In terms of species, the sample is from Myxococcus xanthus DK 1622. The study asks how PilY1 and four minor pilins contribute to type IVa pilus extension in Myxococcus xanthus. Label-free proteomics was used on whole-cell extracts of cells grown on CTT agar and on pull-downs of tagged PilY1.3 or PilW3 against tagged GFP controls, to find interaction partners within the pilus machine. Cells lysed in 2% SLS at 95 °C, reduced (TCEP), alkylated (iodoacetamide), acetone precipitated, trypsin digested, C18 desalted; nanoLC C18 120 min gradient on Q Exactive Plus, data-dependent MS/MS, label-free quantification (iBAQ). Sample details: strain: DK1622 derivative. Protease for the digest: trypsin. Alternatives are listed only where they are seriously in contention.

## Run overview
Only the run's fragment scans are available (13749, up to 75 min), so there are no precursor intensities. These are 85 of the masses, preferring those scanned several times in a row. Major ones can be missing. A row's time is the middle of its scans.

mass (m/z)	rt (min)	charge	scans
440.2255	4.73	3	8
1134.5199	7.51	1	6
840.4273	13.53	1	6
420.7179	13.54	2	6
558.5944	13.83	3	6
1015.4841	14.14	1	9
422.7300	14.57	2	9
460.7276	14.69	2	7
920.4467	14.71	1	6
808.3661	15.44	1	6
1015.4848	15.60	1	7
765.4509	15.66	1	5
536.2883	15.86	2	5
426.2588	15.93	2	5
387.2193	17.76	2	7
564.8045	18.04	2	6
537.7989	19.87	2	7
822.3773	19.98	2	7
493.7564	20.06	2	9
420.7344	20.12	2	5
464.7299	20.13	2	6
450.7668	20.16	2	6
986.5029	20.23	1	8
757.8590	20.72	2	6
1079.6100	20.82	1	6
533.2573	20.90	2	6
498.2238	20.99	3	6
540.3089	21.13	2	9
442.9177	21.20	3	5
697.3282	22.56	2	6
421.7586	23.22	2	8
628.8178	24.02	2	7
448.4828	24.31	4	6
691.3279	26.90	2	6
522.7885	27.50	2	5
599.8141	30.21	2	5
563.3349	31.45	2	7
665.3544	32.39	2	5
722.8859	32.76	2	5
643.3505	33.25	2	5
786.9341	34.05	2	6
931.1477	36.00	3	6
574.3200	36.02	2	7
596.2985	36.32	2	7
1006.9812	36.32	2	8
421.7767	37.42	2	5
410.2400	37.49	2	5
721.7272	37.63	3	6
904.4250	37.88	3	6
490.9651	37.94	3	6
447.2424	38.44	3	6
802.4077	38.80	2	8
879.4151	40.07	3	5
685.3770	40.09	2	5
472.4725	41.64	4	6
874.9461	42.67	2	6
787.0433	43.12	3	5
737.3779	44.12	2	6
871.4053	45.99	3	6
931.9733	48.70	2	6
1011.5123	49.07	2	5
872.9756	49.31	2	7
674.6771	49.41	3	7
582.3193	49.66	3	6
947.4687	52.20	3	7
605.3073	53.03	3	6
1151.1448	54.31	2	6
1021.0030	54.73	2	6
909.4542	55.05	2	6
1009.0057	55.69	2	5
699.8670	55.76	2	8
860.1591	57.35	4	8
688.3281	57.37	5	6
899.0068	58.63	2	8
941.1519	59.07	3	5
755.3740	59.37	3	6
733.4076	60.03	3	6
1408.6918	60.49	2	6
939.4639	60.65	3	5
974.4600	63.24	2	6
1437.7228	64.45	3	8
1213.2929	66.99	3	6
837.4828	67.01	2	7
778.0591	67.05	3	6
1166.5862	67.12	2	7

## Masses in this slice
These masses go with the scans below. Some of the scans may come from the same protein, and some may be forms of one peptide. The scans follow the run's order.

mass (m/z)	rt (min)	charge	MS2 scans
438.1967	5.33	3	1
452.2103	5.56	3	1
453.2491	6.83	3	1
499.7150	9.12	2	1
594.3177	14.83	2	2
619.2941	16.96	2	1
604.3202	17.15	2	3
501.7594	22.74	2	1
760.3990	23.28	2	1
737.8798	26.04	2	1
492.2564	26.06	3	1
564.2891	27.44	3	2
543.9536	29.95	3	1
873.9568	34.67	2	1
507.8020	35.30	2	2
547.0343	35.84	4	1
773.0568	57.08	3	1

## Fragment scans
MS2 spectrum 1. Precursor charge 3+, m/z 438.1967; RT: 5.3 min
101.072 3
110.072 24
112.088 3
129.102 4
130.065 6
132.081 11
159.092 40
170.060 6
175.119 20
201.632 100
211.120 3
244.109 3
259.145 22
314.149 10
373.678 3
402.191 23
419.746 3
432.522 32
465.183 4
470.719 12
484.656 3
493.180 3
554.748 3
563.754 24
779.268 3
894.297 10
Sequence: WGEHGGGDDARR, probability 99%
Peak annotations: y(1) (175.119); y(3)^2 (201.632); y(4)^2 (259.145); y(7)^2 (373.678); y(8)^2 (402.191); y(9)^2 (470.719); y(9)^3 (314.149); y(11)^2 (563.754); b(2) (244.109); y(11)-18^2 (554.748); parent-17^3 (432.522); imm H (110.072); imm R-17 (112.088); imm W (159.092)

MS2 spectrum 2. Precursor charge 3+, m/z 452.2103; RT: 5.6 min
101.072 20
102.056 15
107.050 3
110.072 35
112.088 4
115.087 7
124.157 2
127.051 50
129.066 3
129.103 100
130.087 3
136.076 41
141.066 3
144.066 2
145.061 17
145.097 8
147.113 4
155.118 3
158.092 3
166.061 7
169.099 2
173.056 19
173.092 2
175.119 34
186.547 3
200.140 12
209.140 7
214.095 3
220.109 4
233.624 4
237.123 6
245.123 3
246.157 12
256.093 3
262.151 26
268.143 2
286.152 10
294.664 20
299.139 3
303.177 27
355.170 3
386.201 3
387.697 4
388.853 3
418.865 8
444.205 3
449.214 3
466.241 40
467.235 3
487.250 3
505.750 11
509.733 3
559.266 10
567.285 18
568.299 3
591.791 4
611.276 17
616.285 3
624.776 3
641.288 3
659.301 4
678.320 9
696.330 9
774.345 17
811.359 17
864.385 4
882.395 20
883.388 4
Sequence: GDTAKADETYQR, probability 90%
Peak annotations: y(1) (175.119); y(2) (303.177); y(3) (466.241); y(3)^2 (233.624); y(4) (567.285); y(5) (696.330); y(6) (811.359); y(7) (882.395); y(8)^2 (505.750); y(10)^2 (591.791); b(2) (173.056); b(5)^2 (237.123); b(7) (659.301); y(1)-17 (158.092); y(2)-17 (286.152); y(3)-17 (449.214); y(5)-18 (678.320); y(7)-18 (864.385); b(3)-18 (256.093); b(7)-18 (641.288); a(2) (145.061); int(TA-28) (145.097); int(TA) (173.092); int(AK) (200.140); int(AKAD) (386.201); imm Q (101.072); imm E (102.056); imm R-17 (112.088); imm Y (136.076)

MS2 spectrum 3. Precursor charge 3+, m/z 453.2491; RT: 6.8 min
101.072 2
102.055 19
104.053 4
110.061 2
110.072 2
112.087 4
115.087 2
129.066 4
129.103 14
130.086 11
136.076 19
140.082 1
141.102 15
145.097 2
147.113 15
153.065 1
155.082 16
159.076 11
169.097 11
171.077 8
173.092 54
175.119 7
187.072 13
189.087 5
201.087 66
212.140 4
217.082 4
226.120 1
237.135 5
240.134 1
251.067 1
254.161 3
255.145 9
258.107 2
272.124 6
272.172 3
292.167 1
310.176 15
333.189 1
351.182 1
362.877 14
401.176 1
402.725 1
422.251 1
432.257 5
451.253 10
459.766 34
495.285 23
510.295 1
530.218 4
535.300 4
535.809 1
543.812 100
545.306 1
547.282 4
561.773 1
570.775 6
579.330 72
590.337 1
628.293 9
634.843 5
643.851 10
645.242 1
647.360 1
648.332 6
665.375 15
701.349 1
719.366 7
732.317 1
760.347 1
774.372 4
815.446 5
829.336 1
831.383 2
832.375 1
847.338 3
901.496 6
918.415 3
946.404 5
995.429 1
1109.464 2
Sequence: AEAPAPRPAPQPR, probability 99%
Peak annotations: y(1) (175.119); y(2) (272.172); y(6) (665.375); y(6)^2 (333.189); y(8)^2 (459.766); y(9)^2 (495.285); y(10)^2 (543.812); y(10)^3 (362.877); y(11)^2 (579.330); y(12)^2 (643.851); b(2) (201.087); b(3) (272.124); y(2)-18 (254.161); y(2)-17 (255.145); y(7)-17^2 (402.725); y(8)-17 (901.496); y(8)-17^2 (451.253); y(10)-17^2 (535.300); y(12)-18^2 (634.843); a(2) (173.092); int(AP-28) (141.102); int(AP) (169.097); int(PQ) (226.120); int(APA) (240.134); int(PAPR) (422.251); int(PAPRPA) (590.337); int(PRPAPQ) (647.360); imm Q (101.072); imm E (102.055); imm R-17 (112.087)

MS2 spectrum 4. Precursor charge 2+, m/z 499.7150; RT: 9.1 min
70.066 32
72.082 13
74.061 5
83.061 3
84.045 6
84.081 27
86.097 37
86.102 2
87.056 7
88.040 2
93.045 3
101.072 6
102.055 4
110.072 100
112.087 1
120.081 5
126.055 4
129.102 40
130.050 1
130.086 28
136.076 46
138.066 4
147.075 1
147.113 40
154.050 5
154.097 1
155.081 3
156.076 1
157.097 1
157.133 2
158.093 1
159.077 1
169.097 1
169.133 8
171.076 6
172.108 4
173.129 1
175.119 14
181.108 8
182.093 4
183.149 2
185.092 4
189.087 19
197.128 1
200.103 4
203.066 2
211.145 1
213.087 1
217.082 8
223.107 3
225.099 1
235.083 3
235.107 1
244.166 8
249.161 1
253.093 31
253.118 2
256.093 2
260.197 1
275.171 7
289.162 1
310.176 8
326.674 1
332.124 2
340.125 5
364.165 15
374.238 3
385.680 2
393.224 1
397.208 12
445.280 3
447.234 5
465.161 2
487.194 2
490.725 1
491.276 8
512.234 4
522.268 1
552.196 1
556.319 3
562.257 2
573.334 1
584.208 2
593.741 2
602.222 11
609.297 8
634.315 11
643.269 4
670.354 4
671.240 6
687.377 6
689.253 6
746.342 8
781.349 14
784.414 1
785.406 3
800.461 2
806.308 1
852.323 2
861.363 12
Sequence: HDSFDSYK, probability 99%
Peak annotations: y(1) (147.113); y(2) (310.176); y(3) (397.208); y(4) (512.234); y(6) (746.342); y(7) (861.363); b(2) (253.093); b(3) (340.125); b(4) (487.194); b(5) (602.222); b(6) (689.253); b(7) (852.323); y(1)-18 (129.102); y(1)-17 (130.086); b(2)-18 (235.083); b(5)-18 (584.208); b(6)-18 (671.240); a(2) (225.099); int(DS) (203.066); int(SF) (235.107); int(DSFD) (465.161); imm K-17 (84.081); imm D (88.040); imm H (110.072); imm F (120.081); imm Y (136.076)

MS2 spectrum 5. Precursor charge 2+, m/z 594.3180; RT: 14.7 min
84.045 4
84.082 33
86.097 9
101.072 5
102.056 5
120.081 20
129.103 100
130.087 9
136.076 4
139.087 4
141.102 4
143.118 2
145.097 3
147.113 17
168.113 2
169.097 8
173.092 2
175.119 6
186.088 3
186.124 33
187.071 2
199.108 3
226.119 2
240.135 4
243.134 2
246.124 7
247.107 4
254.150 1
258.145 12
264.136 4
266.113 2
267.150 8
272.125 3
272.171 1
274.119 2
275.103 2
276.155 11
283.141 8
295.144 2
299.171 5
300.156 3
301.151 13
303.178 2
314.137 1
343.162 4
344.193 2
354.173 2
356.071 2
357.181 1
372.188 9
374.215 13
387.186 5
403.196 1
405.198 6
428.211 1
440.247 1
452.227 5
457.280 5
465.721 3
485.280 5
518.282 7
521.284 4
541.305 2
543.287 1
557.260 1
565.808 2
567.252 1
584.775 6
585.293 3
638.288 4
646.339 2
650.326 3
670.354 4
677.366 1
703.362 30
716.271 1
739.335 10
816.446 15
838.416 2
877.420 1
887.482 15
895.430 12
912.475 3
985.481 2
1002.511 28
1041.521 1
Sequence: GKDALGQLEEK, probability 99%
Peak annotations: y(1) (147.113); y(2) (276.155); y(3) (405.198); y(4) (518.282); y(5) (646.339); y(6) (703.362); y(7) (816.446); y(8) (887.482); y(9) (1002.511); y(10)^2 (565.808); b(2) (186.124); b(3) (301.151); b(4) (372.188); b(7) (670.354); b(9) (912.475); b(10) (1041.521); y(1)-18 (129.103); y(1)-17 (130.087); y(2)-18 (258.145); y(3)-18 (387.186); y(9)-17 (985.481); b(2)-18 (168.113); b(2)-17 (169.097); b(3)-18 (283.141); a(4) (344.193); int(GQ) (186.088); int(DA) (187.071); int(LE) (243.134); int(LGQ) (299.171); int(DAL) (300.156); int(GQLE) (428.211); imm E-18 (84.045); imm K-17 (84.082); imm L/I (86.097); imm Q (101.072); imm E (102.056)

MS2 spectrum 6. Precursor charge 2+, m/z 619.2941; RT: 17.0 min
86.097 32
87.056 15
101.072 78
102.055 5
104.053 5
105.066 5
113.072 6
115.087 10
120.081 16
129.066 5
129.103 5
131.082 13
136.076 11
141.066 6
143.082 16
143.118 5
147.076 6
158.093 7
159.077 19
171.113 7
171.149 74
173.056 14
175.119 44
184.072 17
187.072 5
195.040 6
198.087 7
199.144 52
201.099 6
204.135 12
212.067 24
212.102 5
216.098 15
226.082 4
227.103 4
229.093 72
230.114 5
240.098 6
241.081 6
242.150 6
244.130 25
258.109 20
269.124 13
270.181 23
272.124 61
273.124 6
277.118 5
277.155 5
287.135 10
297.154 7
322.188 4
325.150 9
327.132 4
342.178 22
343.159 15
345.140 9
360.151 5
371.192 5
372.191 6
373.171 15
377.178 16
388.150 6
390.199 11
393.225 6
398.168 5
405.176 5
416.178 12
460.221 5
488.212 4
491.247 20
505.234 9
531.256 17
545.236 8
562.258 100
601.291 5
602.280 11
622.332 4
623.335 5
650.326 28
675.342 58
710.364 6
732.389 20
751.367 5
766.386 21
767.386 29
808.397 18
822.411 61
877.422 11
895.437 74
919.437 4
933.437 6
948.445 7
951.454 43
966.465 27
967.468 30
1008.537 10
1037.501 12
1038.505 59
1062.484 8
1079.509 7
Sequence: ASQEFLGQSDR, probability 99%
Peak annotations: y(1) (175.119); y(3) (377.178); y(4) (505.234); y(5) (562.258); y(6) (675.342); y(7) (822.411); y(8) (951.454); y(9) (1079.509); b(2) (159.077); b(3) (287.135); b(4) (416.178); b(9) (948.445); y(1)-17 (158.093); y(3)-17 (360.151); y(4)-17 (488.212); y(8)-18 (933.437); y(9)-17 (1062.484); y(9)-18^2 (531.256); b(2)-18 (141.066); b(3)-18 (269.124); b(4)-18 (398.168); b(5)-18 (545.236); a(2) (131.082); int(SQE-18) (327.132); int(SQE) (345.140); int(GQSD) (388.150); int(QEF) (405.176); imm L/I (86.097); imm Q (101.072); imm E (102.055); imm F (120.081)
Probably mixed in: NNIYIQTGEGK, 2+, precursor 618.81. Ions: y(2) (204.135); b(2) (229.093); b(3) (342.178); y(4) (390.199); y(5) (491.247); y(7) (732.389); y(9) (1008.537)

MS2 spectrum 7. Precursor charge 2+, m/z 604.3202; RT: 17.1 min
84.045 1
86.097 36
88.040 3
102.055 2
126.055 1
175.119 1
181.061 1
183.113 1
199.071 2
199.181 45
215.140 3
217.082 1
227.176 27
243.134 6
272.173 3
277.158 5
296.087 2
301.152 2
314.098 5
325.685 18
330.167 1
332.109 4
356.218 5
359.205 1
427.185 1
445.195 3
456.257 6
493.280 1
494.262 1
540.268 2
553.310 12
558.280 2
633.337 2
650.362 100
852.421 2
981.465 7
Sequence: LLESDPPPSPR, probability 99%
Peak annotations: y(1) (175.119); y(2) (272.173); y(3) (359.205); y(4) (456.257); y(5) (553.310); y(5)^2 (277.158); y(6) (650.362); y(6)^2 (325.685); y(8) (852.421); y(9) (981.465); b(2) (227.176); b(3) (356.218); b(5) (558.280); y(6)-17 (633.337); b(5)-18 (540.268); a(2) (199.181); int(ES-18) (199.071); int(LE-28) (215.140); int(ES) (217.082); int(LE) (243.134); int(ESD-18) (314.098); int(LES) (330.167); int(ESD) (332.109); int(LESD) (445.195); imm E-18 (84.045); imm L/I (86.097); imm D (88.040); imm E (102.055)

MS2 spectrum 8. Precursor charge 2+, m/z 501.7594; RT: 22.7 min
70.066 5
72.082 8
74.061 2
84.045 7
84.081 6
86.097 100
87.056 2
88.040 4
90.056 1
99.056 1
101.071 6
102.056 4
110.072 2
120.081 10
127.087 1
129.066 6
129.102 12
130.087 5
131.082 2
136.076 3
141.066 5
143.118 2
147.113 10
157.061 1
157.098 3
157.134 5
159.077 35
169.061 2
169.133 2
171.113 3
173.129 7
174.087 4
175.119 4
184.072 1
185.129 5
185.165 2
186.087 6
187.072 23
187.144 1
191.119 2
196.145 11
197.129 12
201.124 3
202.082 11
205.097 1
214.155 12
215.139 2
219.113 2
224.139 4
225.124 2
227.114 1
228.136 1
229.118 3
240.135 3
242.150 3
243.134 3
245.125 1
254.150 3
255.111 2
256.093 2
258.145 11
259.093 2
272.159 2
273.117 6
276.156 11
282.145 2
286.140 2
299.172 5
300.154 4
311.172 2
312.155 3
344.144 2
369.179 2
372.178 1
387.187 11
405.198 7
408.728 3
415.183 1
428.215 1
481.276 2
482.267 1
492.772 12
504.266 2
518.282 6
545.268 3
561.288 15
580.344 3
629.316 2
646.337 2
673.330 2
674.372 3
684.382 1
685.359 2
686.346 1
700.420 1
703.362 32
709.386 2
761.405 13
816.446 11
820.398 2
Relative to scan 5, the neutral mass is about 185.12 Da lighter. Recurring here: scan 5's y(1), y(2), y(3), y(4), y(5), y(6) and y(7). Shifted by that mass: scan 5's b(4) to 187.072 (b(2) here).
Sequence: DALGQLEEK, probability 99%
Peak annotations: y(1) (147.113); y(2) (276.156); y(3) (405.198); y(4) (518.282); y(5) (646.337); y(6) (703.362); y(7) (816.446); y(7)^2 (408.728); b(2) (187.072); b(3) (300.154); y(1)-18 (129.102); y(1)-17 (130.087); y(2)-18 (258.145); y(3)-18 (387.187); y(5)-17 (629.316); b(2)-18 (169.061); b(3)-18 (282.145); a(1) (88.040); a(2) (159.077); a(3) (272.159); int(LG-28) (143.118); int(AL-28) (157.134); int(LG) (171.113); int(AL) (185.129); int(GQ) (186.087); int(LE-28) (215.139); int(LE-18) (225.124); int(LE) (243.134); int(EE) (259.093); int(LGQ) (299.172); int(LEE) (372.178); int(GQLE) (428.215); imm E-18 (84.045); imm K-17 (84.081); imm L/I (86.097); imm Q (101.071); imm E (102.056)
Probably mixed in: QISLGVEEK, 2+, precursor 501.78. Ions: b(2) (242.150); y(4) (504.266); y(5) (561.288); y(6) (674.372); y(7) (761.405)

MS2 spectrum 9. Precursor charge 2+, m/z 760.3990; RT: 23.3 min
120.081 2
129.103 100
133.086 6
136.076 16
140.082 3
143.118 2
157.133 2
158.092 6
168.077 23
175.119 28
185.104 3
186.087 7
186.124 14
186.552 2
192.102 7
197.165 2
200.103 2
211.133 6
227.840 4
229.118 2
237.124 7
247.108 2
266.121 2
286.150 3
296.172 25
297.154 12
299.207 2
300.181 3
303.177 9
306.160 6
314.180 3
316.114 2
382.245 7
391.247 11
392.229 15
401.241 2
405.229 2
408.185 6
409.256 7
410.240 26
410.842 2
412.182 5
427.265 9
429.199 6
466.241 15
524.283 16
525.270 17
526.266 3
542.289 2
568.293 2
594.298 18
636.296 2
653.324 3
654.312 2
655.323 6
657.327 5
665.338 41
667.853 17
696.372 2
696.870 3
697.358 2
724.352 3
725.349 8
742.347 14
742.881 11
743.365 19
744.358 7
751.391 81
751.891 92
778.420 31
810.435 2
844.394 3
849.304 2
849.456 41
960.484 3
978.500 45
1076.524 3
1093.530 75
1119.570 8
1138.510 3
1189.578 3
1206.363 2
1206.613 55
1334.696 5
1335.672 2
Sequence: QGKLDEALAQYQR, probability 99%
Peak annotations: y(1) (175.119); y(2) (303.177); y(3) (466.241); y(4) (594.298); y(5) (665.338); y(6) (778.420); y(7) (849.456); y(8) (978.500); y(9) (1093.530); y(10) (1206.613); y(11) (1334.696); y(11)^2 (667.853); y(12)^2 (696.372); b(2) (186.087); b(3) (314.180); b(4) (427.265); b(5) (542.289); y(2)-17 (286.150); y(8)-18 (960.484); y(10)-17 (1189.578); b(2)-18 (168.077); b(3)-18 (296.172); b(3)-17 (297.154); b(4)-18 (409.256); b(4)-17 (410.240); b(5)-18 (524.283); b(5)-17 (525.270); b(6)-18 (653.324); b(6)-17 (654.312); b(7)-18 (724.352); b(7)-17 (725.349); a(2) (158.092); parent-18^2 (751.391); parent-17^2 (751.891); int(GK) (186.124); int(AQ) (200.103); int(LD) (229.118); int(GKL) (299.207); int(DEA) (316.114); int(LDEA) (429.199); imm Y (136.076); y(12)^2 isotope (696.870)

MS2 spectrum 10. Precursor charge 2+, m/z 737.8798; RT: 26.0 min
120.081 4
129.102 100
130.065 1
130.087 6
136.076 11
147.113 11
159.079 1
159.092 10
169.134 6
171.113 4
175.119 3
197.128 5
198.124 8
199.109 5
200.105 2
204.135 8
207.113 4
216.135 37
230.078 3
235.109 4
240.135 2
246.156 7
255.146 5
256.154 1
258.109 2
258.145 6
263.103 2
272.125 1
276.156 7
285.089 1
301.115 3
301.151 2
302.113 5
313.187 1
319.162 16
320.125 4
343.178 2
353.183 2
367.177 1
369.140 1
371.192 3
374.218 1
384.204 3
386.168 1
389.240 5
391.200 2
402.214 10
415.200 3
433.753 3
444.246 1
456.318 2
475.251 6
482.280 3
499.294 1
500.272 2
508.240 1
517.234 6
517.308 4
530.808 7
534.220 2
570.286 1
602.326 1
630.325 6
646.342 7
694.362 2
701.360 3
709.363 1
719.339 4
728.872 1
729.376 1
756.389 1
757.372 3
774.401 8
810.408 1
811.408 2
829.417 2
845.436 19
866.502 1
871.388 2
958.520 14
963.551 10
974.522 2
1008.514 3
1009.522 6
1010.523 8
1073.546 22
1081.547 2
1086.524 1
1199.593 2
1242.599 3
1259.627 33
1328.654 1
Sequence: SKWDLAQEQLEK, probability 99%
Peak annotations: y(1) (147.113); y(2) (276.156); y(3) (389.240); y(5) (646.342); y(6) (774.401); y(7) (845.436); y(8) (958.520); y(9) (1073.546); y(10) (1259.627); y(11)^2 (694.362); b(2) (216.135); b(3) (402.214); b(5) (630.325); b(6) (701.360); b(7) (829.417); b(9) (1086.524); b(11) (1328.654); y(1)-18 (129.102); y(1)-17 (130.087); y(2)-18 (258.145); y(4)-17 (500.272); y(6)-18 (756.389); y(6)-17 (757.372); y(10)-17 (1242.599); b(2)-18 (198.124); b(2)-17 (199.109); b(3)-18 (384.204); b(7)-18 (811.408); a(3) (374.218); a(5) (602.326); parent-18^2 (728.872); int(AQ) (200.105); int(QE) (258.109); int(WD) (302.113); int(LAQ) (313.187); int(EQL-18) (353.183); int(EQL) (371.192); int(QEQ) (386.168); int(WDL) (415.200); imm W (159.092); parent-18^2 isotope (729.376)

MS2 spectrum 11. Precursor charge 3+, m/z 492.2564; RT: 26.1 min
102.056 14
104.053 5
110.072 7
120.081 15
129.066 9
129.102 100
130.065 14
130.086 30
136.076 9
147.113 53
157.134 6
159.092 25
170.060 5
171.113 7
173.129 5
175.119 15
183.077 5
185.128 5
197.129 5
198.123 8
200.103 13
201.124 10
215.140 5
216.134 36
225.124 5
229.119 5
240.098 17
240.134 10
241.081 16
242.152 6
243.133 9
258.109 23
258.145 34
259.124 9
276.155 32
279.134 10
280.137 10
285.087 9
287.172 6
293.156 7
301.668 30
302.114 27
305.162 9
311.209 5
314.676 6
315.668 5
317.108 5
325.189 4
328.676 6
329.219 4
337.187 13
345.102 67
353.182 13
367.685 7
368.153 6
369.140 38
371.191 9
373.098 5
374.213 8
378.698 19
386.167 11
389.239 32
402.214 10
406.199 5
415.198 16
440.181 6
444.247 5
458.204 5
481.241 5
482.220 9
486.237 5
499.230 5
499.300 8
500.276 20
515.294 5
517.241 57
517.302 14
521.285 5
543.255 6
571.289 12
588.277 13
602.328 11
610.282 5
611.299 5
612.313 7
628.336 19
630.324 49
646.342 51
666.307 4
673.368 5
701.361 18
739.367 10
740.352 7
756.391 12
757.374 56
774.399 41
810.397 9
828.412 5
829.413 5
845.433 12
The same neutral mass as scan 10, in a different charge state and at about the same time. The peaks in common include scan 10's b(6), b(7), y(1), y(2), y(3), y(5), y(6) and y(7).
Sequence: SKWDLAQEQLEK, probability 99%
Peak annotations: y(1) (147.113); y(2) (276.155); y(3) (389.239); y(4) (517.302); y(5) (646.342); y(6) (774.399); y(7) (845.433); b(2) (216.134); b(3) (402.214); b(4) (517.241); b(4)^2 (259.124); b(5) (630.324); b(5)^2 (315.668); b(6) (701.361); b(7) (829.413); y(1)-18 (129.102); y(1)-17 (130.086); y(2)-18 (258.145); y(4)-17 (500.276); y(5)-18 (628.336); y(6)-18 (756.391); y(6)-17 (757.374); y(6)-18^2 (378.698); y(7)-17 (828.412); b(2)-18 (198.123); b(4)-18 (499.230); b(5)-18 (612.313); a(5) (602.328); a(6) (673.368); int(LA-28) (157.134); int(LA) (185.128); int(AQ) (200.103); int(DL-28) (201.124); int(LE-28) (215.140); int(LE-18) (225.124); int(DL) (229.119); int(QE-18) (240.098); int(QL) (242.152); int(LE) (243.133); int(QE) (258.109); int(WD) (302.114); int(EQL-18) (353.182); int(EQL) (371.191); int(QEQ) (386.167); int(WDL) (415.198); int(WDLA) (486.237); imm E (102.056); imm W (159.092)

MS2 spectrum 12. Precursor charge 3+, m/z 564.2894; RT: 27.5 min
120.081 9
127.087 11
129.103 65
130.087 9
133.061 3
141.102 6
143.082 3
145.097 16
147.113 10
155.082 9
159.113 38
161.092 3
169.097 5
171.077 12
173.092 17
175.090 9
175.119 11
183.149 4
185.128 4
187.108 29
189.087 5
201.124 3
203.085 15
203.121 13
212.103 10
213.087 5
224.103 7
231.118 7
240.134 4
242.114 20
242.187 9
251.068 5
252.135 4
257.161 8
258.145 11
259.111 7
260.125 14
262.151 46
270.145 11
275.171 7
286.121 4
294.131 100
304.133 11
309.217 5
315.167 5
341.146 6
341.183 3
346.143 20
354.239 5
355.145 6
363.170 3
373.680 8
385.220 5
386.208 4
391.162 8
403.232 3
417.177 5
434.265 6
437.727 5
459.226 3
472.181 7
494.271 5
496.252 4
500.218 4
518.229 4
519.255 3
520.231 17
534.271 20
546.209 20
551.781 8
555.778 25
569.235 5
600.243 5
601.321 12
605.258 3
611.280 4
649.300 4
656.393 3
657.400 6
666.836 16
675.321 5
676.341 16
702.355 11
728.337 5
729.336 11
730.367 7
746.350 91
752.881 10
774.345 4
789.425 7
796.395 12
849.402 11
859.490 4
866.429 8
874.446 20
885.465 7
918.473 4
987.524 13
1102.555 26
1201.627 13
Sequence: VSTAMVDLKPDMQQK, probability 99%
Peak annotations: y(1) (147.113); y(2) (275.171); y(3) (403.232); y(4) (534.271); y(5) (649.300); y(6) (746.350); y(6)^2 (373.680); y(7) (874.446); y(7)^2 (437.727); y(8) (987.524); y(8)^2 (494.271); y(9) (1102.555); y(9)^2 (551.781); y(10) (1201.627); y(10)^2 (601.321); y(11)^2 (666.836); y(12)^2 (702.355); y(13)^2 (752.881); y(14)^2 (796.395); b(2) (187.108); y(1)-18 (129.103); y(1)-17 (130.087); y(2)-18 (257.161); y(2)-17 (258.145); y(3)-18 (385.220); y(3)-17 (386.208); y(6)-18 (728.337); b(2)-18 (169.097); b(3)-18 (270.145); b(4)-18 (341.183); a(2) (159.113); int(STA-18) (242.114); int(STA) (260.125); int(TAM-18) (286.121); int(TAM) (304.133); int(MVD) (346.143); int(STAM) (391.162); int(MVDL) (459.226); int(PDMQQ) (600.243)

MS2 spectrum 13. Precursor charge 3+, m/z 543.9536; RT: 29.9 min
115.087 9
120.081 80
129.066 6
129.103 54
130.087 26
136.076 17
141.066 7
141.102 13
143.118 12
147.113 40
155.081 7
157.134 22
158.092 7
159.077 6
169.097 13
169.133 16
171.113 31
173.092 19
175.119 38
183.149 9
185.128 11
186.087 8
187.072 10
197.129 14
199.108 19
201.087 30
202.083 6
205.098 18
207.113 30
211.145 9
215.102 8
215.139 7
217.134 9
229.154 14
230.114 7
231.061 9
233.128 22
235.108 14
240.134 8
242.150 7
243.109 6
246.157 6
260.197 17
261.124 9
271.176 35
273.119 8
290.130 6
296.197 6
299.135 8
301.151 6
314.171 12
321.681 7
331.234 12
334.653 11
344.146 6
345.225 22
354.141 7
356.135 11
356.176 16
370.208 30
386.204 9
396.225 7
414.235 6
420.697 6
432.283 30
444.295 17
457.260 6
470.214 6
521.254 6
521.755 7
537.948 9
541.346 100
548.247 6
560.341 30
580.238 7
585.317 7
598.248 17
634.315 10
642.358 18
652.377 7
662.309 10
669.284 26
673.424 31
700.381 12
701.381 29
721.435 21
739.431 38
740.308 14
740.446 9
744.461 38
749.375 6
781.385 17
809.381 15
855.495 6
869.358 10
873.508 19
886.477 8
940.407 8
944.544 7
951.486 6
Sequence: QGGEKDAAEALQTALK, probability 99%
Peak annotations: y(1) (147.113); y(2) (260.197); y(3) (331.234); y(4) (432.283); y(5) (560.341); y(6) (673.424); y(7) (744.461); y(8) (873.508); y(9) (944.544); b(2) (186.087); b(3) (243.109); y(1)-18 (129.103); y(1)-17 (130.087); y(8)-18 (855.495); b(4)-18 (354.141); b(6)-17 (598.248); b(6)-18^2 (299.135); b(7)-17 (669.284); b(7)-18^2 (334.653); b(9)-17 (869.358); b(10)-17 (940.407); b(10)-18^2 (470.214); a(2) (158.092); parent-18^3 (537.948); int(QTA) (301.151); int(EAL) (314.171); int(KDAA) (386.204); int(ALQT) (414.235)
Probably mixed in: FGANSAIDDPTPVVAR, 3+, precursor 543.95. Ions: y(1) (175.119); b(2) (205.098); y(2) (246.157); y(3) (345.225); y(4) (444.295); y(5) (541.346); b(6) (548.247)

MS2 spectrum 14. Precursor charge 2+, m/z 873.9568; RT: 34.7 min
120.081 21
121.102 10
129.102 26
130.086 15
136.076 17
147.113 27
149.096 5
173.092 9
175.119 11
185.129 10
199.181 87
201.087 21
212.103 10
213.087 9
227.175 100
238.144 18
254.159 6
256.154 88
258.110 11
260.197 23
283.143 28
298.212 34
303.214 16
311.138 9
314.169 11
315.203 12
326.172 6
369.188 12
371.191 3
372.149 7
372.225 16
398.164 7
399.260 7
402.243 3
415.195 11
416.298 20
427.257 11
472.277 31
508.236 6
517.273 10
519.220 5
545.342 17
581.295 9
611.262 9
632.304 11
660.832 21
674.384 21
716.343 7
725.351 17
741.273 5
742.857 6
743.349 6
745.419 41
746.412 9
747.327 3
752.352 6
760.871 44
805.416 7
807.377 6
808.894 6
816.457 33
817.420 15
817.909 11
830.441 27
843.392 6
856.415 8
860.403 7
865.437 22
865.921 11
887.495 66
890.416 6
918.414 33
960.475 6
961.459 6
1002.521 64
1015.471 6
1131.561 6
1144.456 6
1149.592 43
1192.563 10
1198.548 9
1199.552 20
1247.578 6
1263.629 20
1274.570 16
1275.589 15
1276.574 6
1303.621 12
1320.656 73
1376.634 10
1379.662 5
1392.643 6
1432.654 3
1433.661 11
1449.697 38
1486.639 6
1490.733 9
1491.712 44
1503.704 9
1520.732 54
Sequence: LLAEGNFDAAAEEIRK, probability 99%
Peak annotations: y(1) (147.113); y(2) (303.214); y(3) (416.298); y(4) (545.342); y(5) (674.384); y(6) (745.419); y(7) (816.457); y(8) (887.495); y(9) (1002.521); y(10) (1149.592); y(11) (1263.629); y(12) (1320.656); y(12)^2 (660.832); y(13) (1449.697); y(13)^2 (725.351); y(14) (1520.732); y(14)^2 (760.871); y(15)^2 (817.420); b(2) (227.175); b(3) (298.212); b(4) (427.257); y(1)-18 (129.102); y(1)-17 (130.086); y(12)-17 (1303.621); y(13)-18^2 (716.343); y(14)-17 (1503.704); y(14)-17^2 (752.352); y(15)-17^2 (808.894); b(6)-17 (581.295); b(8)-17 (843.392); a(2) (199.181); a(4) (399.260); parent-17^2 (865.437); int(AE-28) (173.092); int(LA) (185.129); int(AE) (201.087); int(AEG) (258.110); int(LAE) (314.169); int(LAEG) (371.191); int(AEGN) (372.149); imm F (120.081)

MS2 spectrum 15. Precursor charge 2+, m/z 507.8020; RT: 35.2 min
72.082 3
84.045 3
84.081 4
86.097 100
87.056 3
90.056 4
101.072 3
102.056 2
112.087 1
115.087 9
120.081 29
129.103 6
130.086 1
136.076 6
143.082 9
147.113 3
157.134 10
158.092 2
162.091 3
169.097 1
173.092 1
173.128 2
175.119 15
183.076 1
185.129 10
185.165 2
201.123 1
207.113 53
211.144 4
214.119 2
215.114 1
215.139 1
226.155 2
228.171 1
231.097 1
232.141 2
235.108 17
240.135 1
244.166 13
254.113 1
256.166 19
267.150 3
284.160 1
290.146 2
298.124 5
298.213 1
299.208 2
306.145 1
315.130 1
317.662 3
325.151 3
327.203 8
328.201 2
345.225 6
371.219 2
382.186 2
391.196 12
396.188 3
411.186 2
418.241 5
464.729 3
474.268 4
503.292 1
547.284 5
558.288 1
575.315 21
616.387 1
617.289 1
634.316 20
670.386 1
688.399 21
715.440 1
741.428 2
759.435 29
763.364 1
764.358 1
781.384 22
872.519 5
Sequence: AAIALTELGR, probability 99%
Peak annotations: y(1) (175.119); y(2) (232.141); y(3) (345.225); y(4) (474.268); y(5) (575.315); y(6) (688.399); y(7) (759.435); y(8) (872.519); b(2) (143.082); b(3) (256.166); b(4) (327.203); y(1)-17 (158.092); y(2)-17 (215.114); y(3)-17 (328.201); y(5)-17 (558.288); y(7)-18 (741.428); y(7)-18^2 (371.219); a(2) (115.087); a(3) (228.171); a(4) (299.208); int(AI-28) (157.134); int(AI) (185.129); int(LT) (215.139); int(TE) (231.097); int(IAL) (298.213); imm E-18 (84.045); imm L/I (86.097); imm E (102.056); imm R-17 (112.087)

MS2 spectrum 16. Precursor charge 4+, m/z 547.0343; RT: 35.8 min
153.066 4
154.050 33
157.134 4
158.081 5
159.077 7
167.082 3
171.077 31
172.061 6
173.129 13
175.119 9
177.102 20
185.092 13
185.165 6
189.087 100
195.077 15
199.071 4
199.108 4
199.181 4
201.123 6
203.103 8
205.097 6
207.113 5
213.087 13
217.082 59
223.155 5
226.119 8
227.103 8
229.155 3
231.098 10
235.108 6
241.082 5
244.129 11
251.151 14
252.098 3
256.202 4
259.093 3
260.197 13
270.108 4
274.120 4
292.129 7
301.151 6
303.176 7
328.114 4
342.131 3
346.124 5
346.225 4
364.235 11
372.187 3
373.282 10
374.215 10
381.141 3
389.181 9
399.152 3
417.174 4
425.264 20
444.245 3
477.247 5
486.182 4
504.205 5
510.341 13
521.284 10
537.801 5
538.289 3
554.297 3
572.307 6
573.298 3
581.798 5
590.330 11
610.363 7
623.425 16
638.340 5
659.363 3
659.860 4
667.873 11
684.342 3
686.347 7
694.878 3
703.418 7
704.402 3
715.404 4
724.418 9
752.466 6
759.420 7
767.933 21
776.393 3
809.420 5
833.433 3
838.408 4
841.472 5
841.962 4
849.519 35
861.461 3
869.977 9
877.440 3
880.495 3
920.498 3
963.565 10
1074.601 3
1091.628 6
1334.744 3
Sequence: SEETGFSLDKQNPELHLIK, probability 99%
Peak annotations: y(2) (260.197); y(3) (373.282); y(4) (510.341); y(5) (623.425); y(6) (752.466); y(7) (849.519); y(7)^2 (425.264); y(8) (963.565); y(9) (1091.628); y(10)^2 (610.363); y(11) (1334.744); y(11)^2 (667.873); y(12)^2 (724.418); y(13)^2 (767.933); y(14)^2 (841.472); y(15)^2 (869.977); y(16)^2 (920.498); b(2) (217.082); b(3) (346.124); y(9)-17 (1074.601); y(9)-17^2 (537.801); y(11)-17^2 (659.363); y(12)-18^2 (715.404); y(13)-17^2 (759.420); y(15)-17^2 (861.461); b(2)-18 (199.071); b(3)-18 (328.114); b(5)-18 (486.182); a(2) (189.087); int(TG) (159.077); int(SL-28) (173.129); int(GF-28) (177.102); int(PE-28) (199.108); int(SL) (201.123); int(ET-28) (203.103); int(GF) (205.097); int(FS-28) (207.113); int(ET-18) (213.087); int(LH-28) (223.155); int(PE) (227.103); int(ET) (231.098); int(FS) (235.108); int(EE-18) (241.082); int(DK) (244.129); int(LH) (251.151); int(EE) (259.093); int(GFS-18) (274.120); int(GFS) (292.129); int(LHL) (364.235); int(DKQ) (372.187); int(SLDK) (444.245); int(PELH) (477.247); int(PELHL) (590.330); int(PELHLI) (703.418); y(11)-17^2 isotope (659.860)

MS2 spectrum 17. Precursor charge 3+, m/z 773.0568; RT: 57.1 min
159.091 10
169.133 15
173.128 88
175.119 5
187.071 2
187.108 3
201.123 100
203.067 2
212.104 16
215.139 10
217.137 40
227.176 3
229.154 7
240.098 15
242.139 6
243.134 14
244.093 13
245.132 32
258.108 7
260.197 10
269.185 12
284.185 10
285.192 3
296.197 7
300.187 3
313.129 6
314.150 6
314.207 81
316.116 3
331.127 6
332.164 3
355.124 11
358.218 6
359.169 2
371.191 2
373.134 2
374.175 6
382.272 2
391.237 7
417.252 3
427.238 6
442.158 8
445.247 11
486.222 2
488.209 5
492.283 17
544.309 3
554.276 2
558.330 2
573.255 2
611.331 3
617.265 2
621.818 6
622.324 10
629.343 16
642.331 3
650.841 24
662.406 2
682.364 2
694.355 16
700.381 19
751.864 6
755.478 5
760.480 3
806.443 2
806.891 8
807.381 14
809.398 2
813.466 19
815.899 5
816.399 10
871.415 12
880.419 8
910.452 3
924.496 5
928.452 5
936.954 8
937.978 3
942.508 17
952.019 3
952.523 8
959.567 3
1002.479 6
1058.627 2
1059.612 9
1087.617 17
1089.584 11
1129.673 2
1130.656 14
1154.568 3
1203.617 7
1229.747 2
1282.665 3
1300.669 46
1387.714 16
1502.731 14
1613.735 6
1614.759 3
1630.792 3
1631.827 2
Sequence: SLLMLEQDSPNFELAHTMLK, probability 99%
Peak annotations: y(2) (260.197); y(3) (391.237); y(4) (492.283); y(5) (629.343); y(6) (700.381); y(7) (813.466); y(8) (942.508); y(9) (1089.584); y(10) (1203.617); y(11) (1300.669); y(11)^2 (650.841); y(12) (1387.714); y(12)^2 (694.355); y(13) (1502.731); y(13)^2 (751.864); y(14) (1630.792); y(14)^2 (815.899); y(15)^2 (880.419); y(16)^2 (936.954); y(17)^2 (1002.479); b(2) (201.123); b(3) (314.207); b(4) (445.247); b(5) (558.330); y(5)-18 (611.331); y(6)-18 (682.364); y(8)-18 (924.496); y(11)-18 (1282.665); y(11)-17^2 (642.331); y(14)-18^2 (806.891); y(14)-17^2 (807.381); y(15)-18^2 (871.415); y(16)-17^2 (928.452); b(3)-18 (296.197); b(4)-18 (427.238); a(2) (173.128); a(4) (417.252); int(DS) (203.067); int(PN) (212.104); int(LE-28) (215.139); int(LM-28) (217.137); int(LL) (227.176); int(EQ-18) (240.098); int(LE) (243.134); int(QD) (244.093); int(LM) (245.132); int(EQ) (258.108); int(QDS) (331.127); int(EQD-18) (355.124); int(LLM) (358.218); int(PNF) (359.169); int(LEQ) (371.191); int(EQD) (373.134); int(MLE) (374.175); int(LEQD) (486.222)

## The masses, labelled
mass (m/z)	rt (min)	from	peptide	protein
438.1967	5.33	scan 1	WGEHGGGDDARR	Tetratricopeptide repeat protein (Q1D1K3)
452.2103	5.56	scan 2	GDTAKADETYQR	Tetratricopeptide repeat protein (Q1D1K3)
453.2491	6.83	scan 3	AEAPAPRPAPQPR	Tetratricopeptide repeat protein (Q1D1K3)
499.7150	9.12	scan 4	HDSFDSYK	Tetratricopeptide repeat protein (Q1D1K3)
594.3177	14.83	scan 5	GKDALGQLEEK	Tetratricopeptide repeat protein (Q1D1K3)
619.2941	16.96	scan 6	ASQEFLGQSDR	Tetratricopeptide repeat protein (Q1D1K3)
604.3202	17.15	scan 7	LLESDPPPSPR	Tetratricopeptide repeat protein (Q1D1K3)
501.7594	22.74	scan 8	DALGQLEEK	Tetratricopeptide repeat protein (Q1D1K3)
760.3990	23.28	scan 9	QGKLDEALAQYQR	Tetratricopeptide repeat protein (Q1D1K3)
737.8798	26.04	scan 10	SKWDLAQEQLEK	Tetratricopeptide repeat protein (Q1D1K3)
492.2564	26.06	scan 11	SKWDLAQEQLEK	Tetratricopeptide repeat protein (Q1D1K3)
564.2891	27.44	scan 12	VSTAMVDLKPDMQQK	Tetratricopeptide repeat protein (Q1D1K3)
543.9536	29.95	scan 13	QGGEKDAAEALQTALK	Tetratricopeptide repeat protein (Q1D1K3)
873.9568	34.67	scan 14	LLAEGNFDAAAEEIRK	Tetratricopeptide repeat protein (Q1D1K3)
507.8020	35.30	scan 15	AAIALTELGR	Tetratricopeptide repeat protein (Q1D1K3)
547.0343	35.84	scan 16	SEETGFSLDKQNPELHLIK	Tetratricopeptide repeat protein (Q1D1K3)
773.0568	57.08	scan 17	SLLMLEQDSPNFELAHTMLK	Tetratricopeptide repeat protein (Q1D1K3)

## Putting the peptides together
- Scans 1, 2, 3, 4, 5, 6, 7, 8, 9, 10, 11, 12, 13, 14, 15, 16 and 17: 16 peptides of Tetratricopeptide repeat protein (MXAN_5319, Q1D1K3). These scans cover residues 259-271, 346-353, 384-395, 428-438, 525-544, 546-556, 572-586, 607-625, 629-644, 667-682, 701-713, 737-769 and 775-786 of its 841 residues.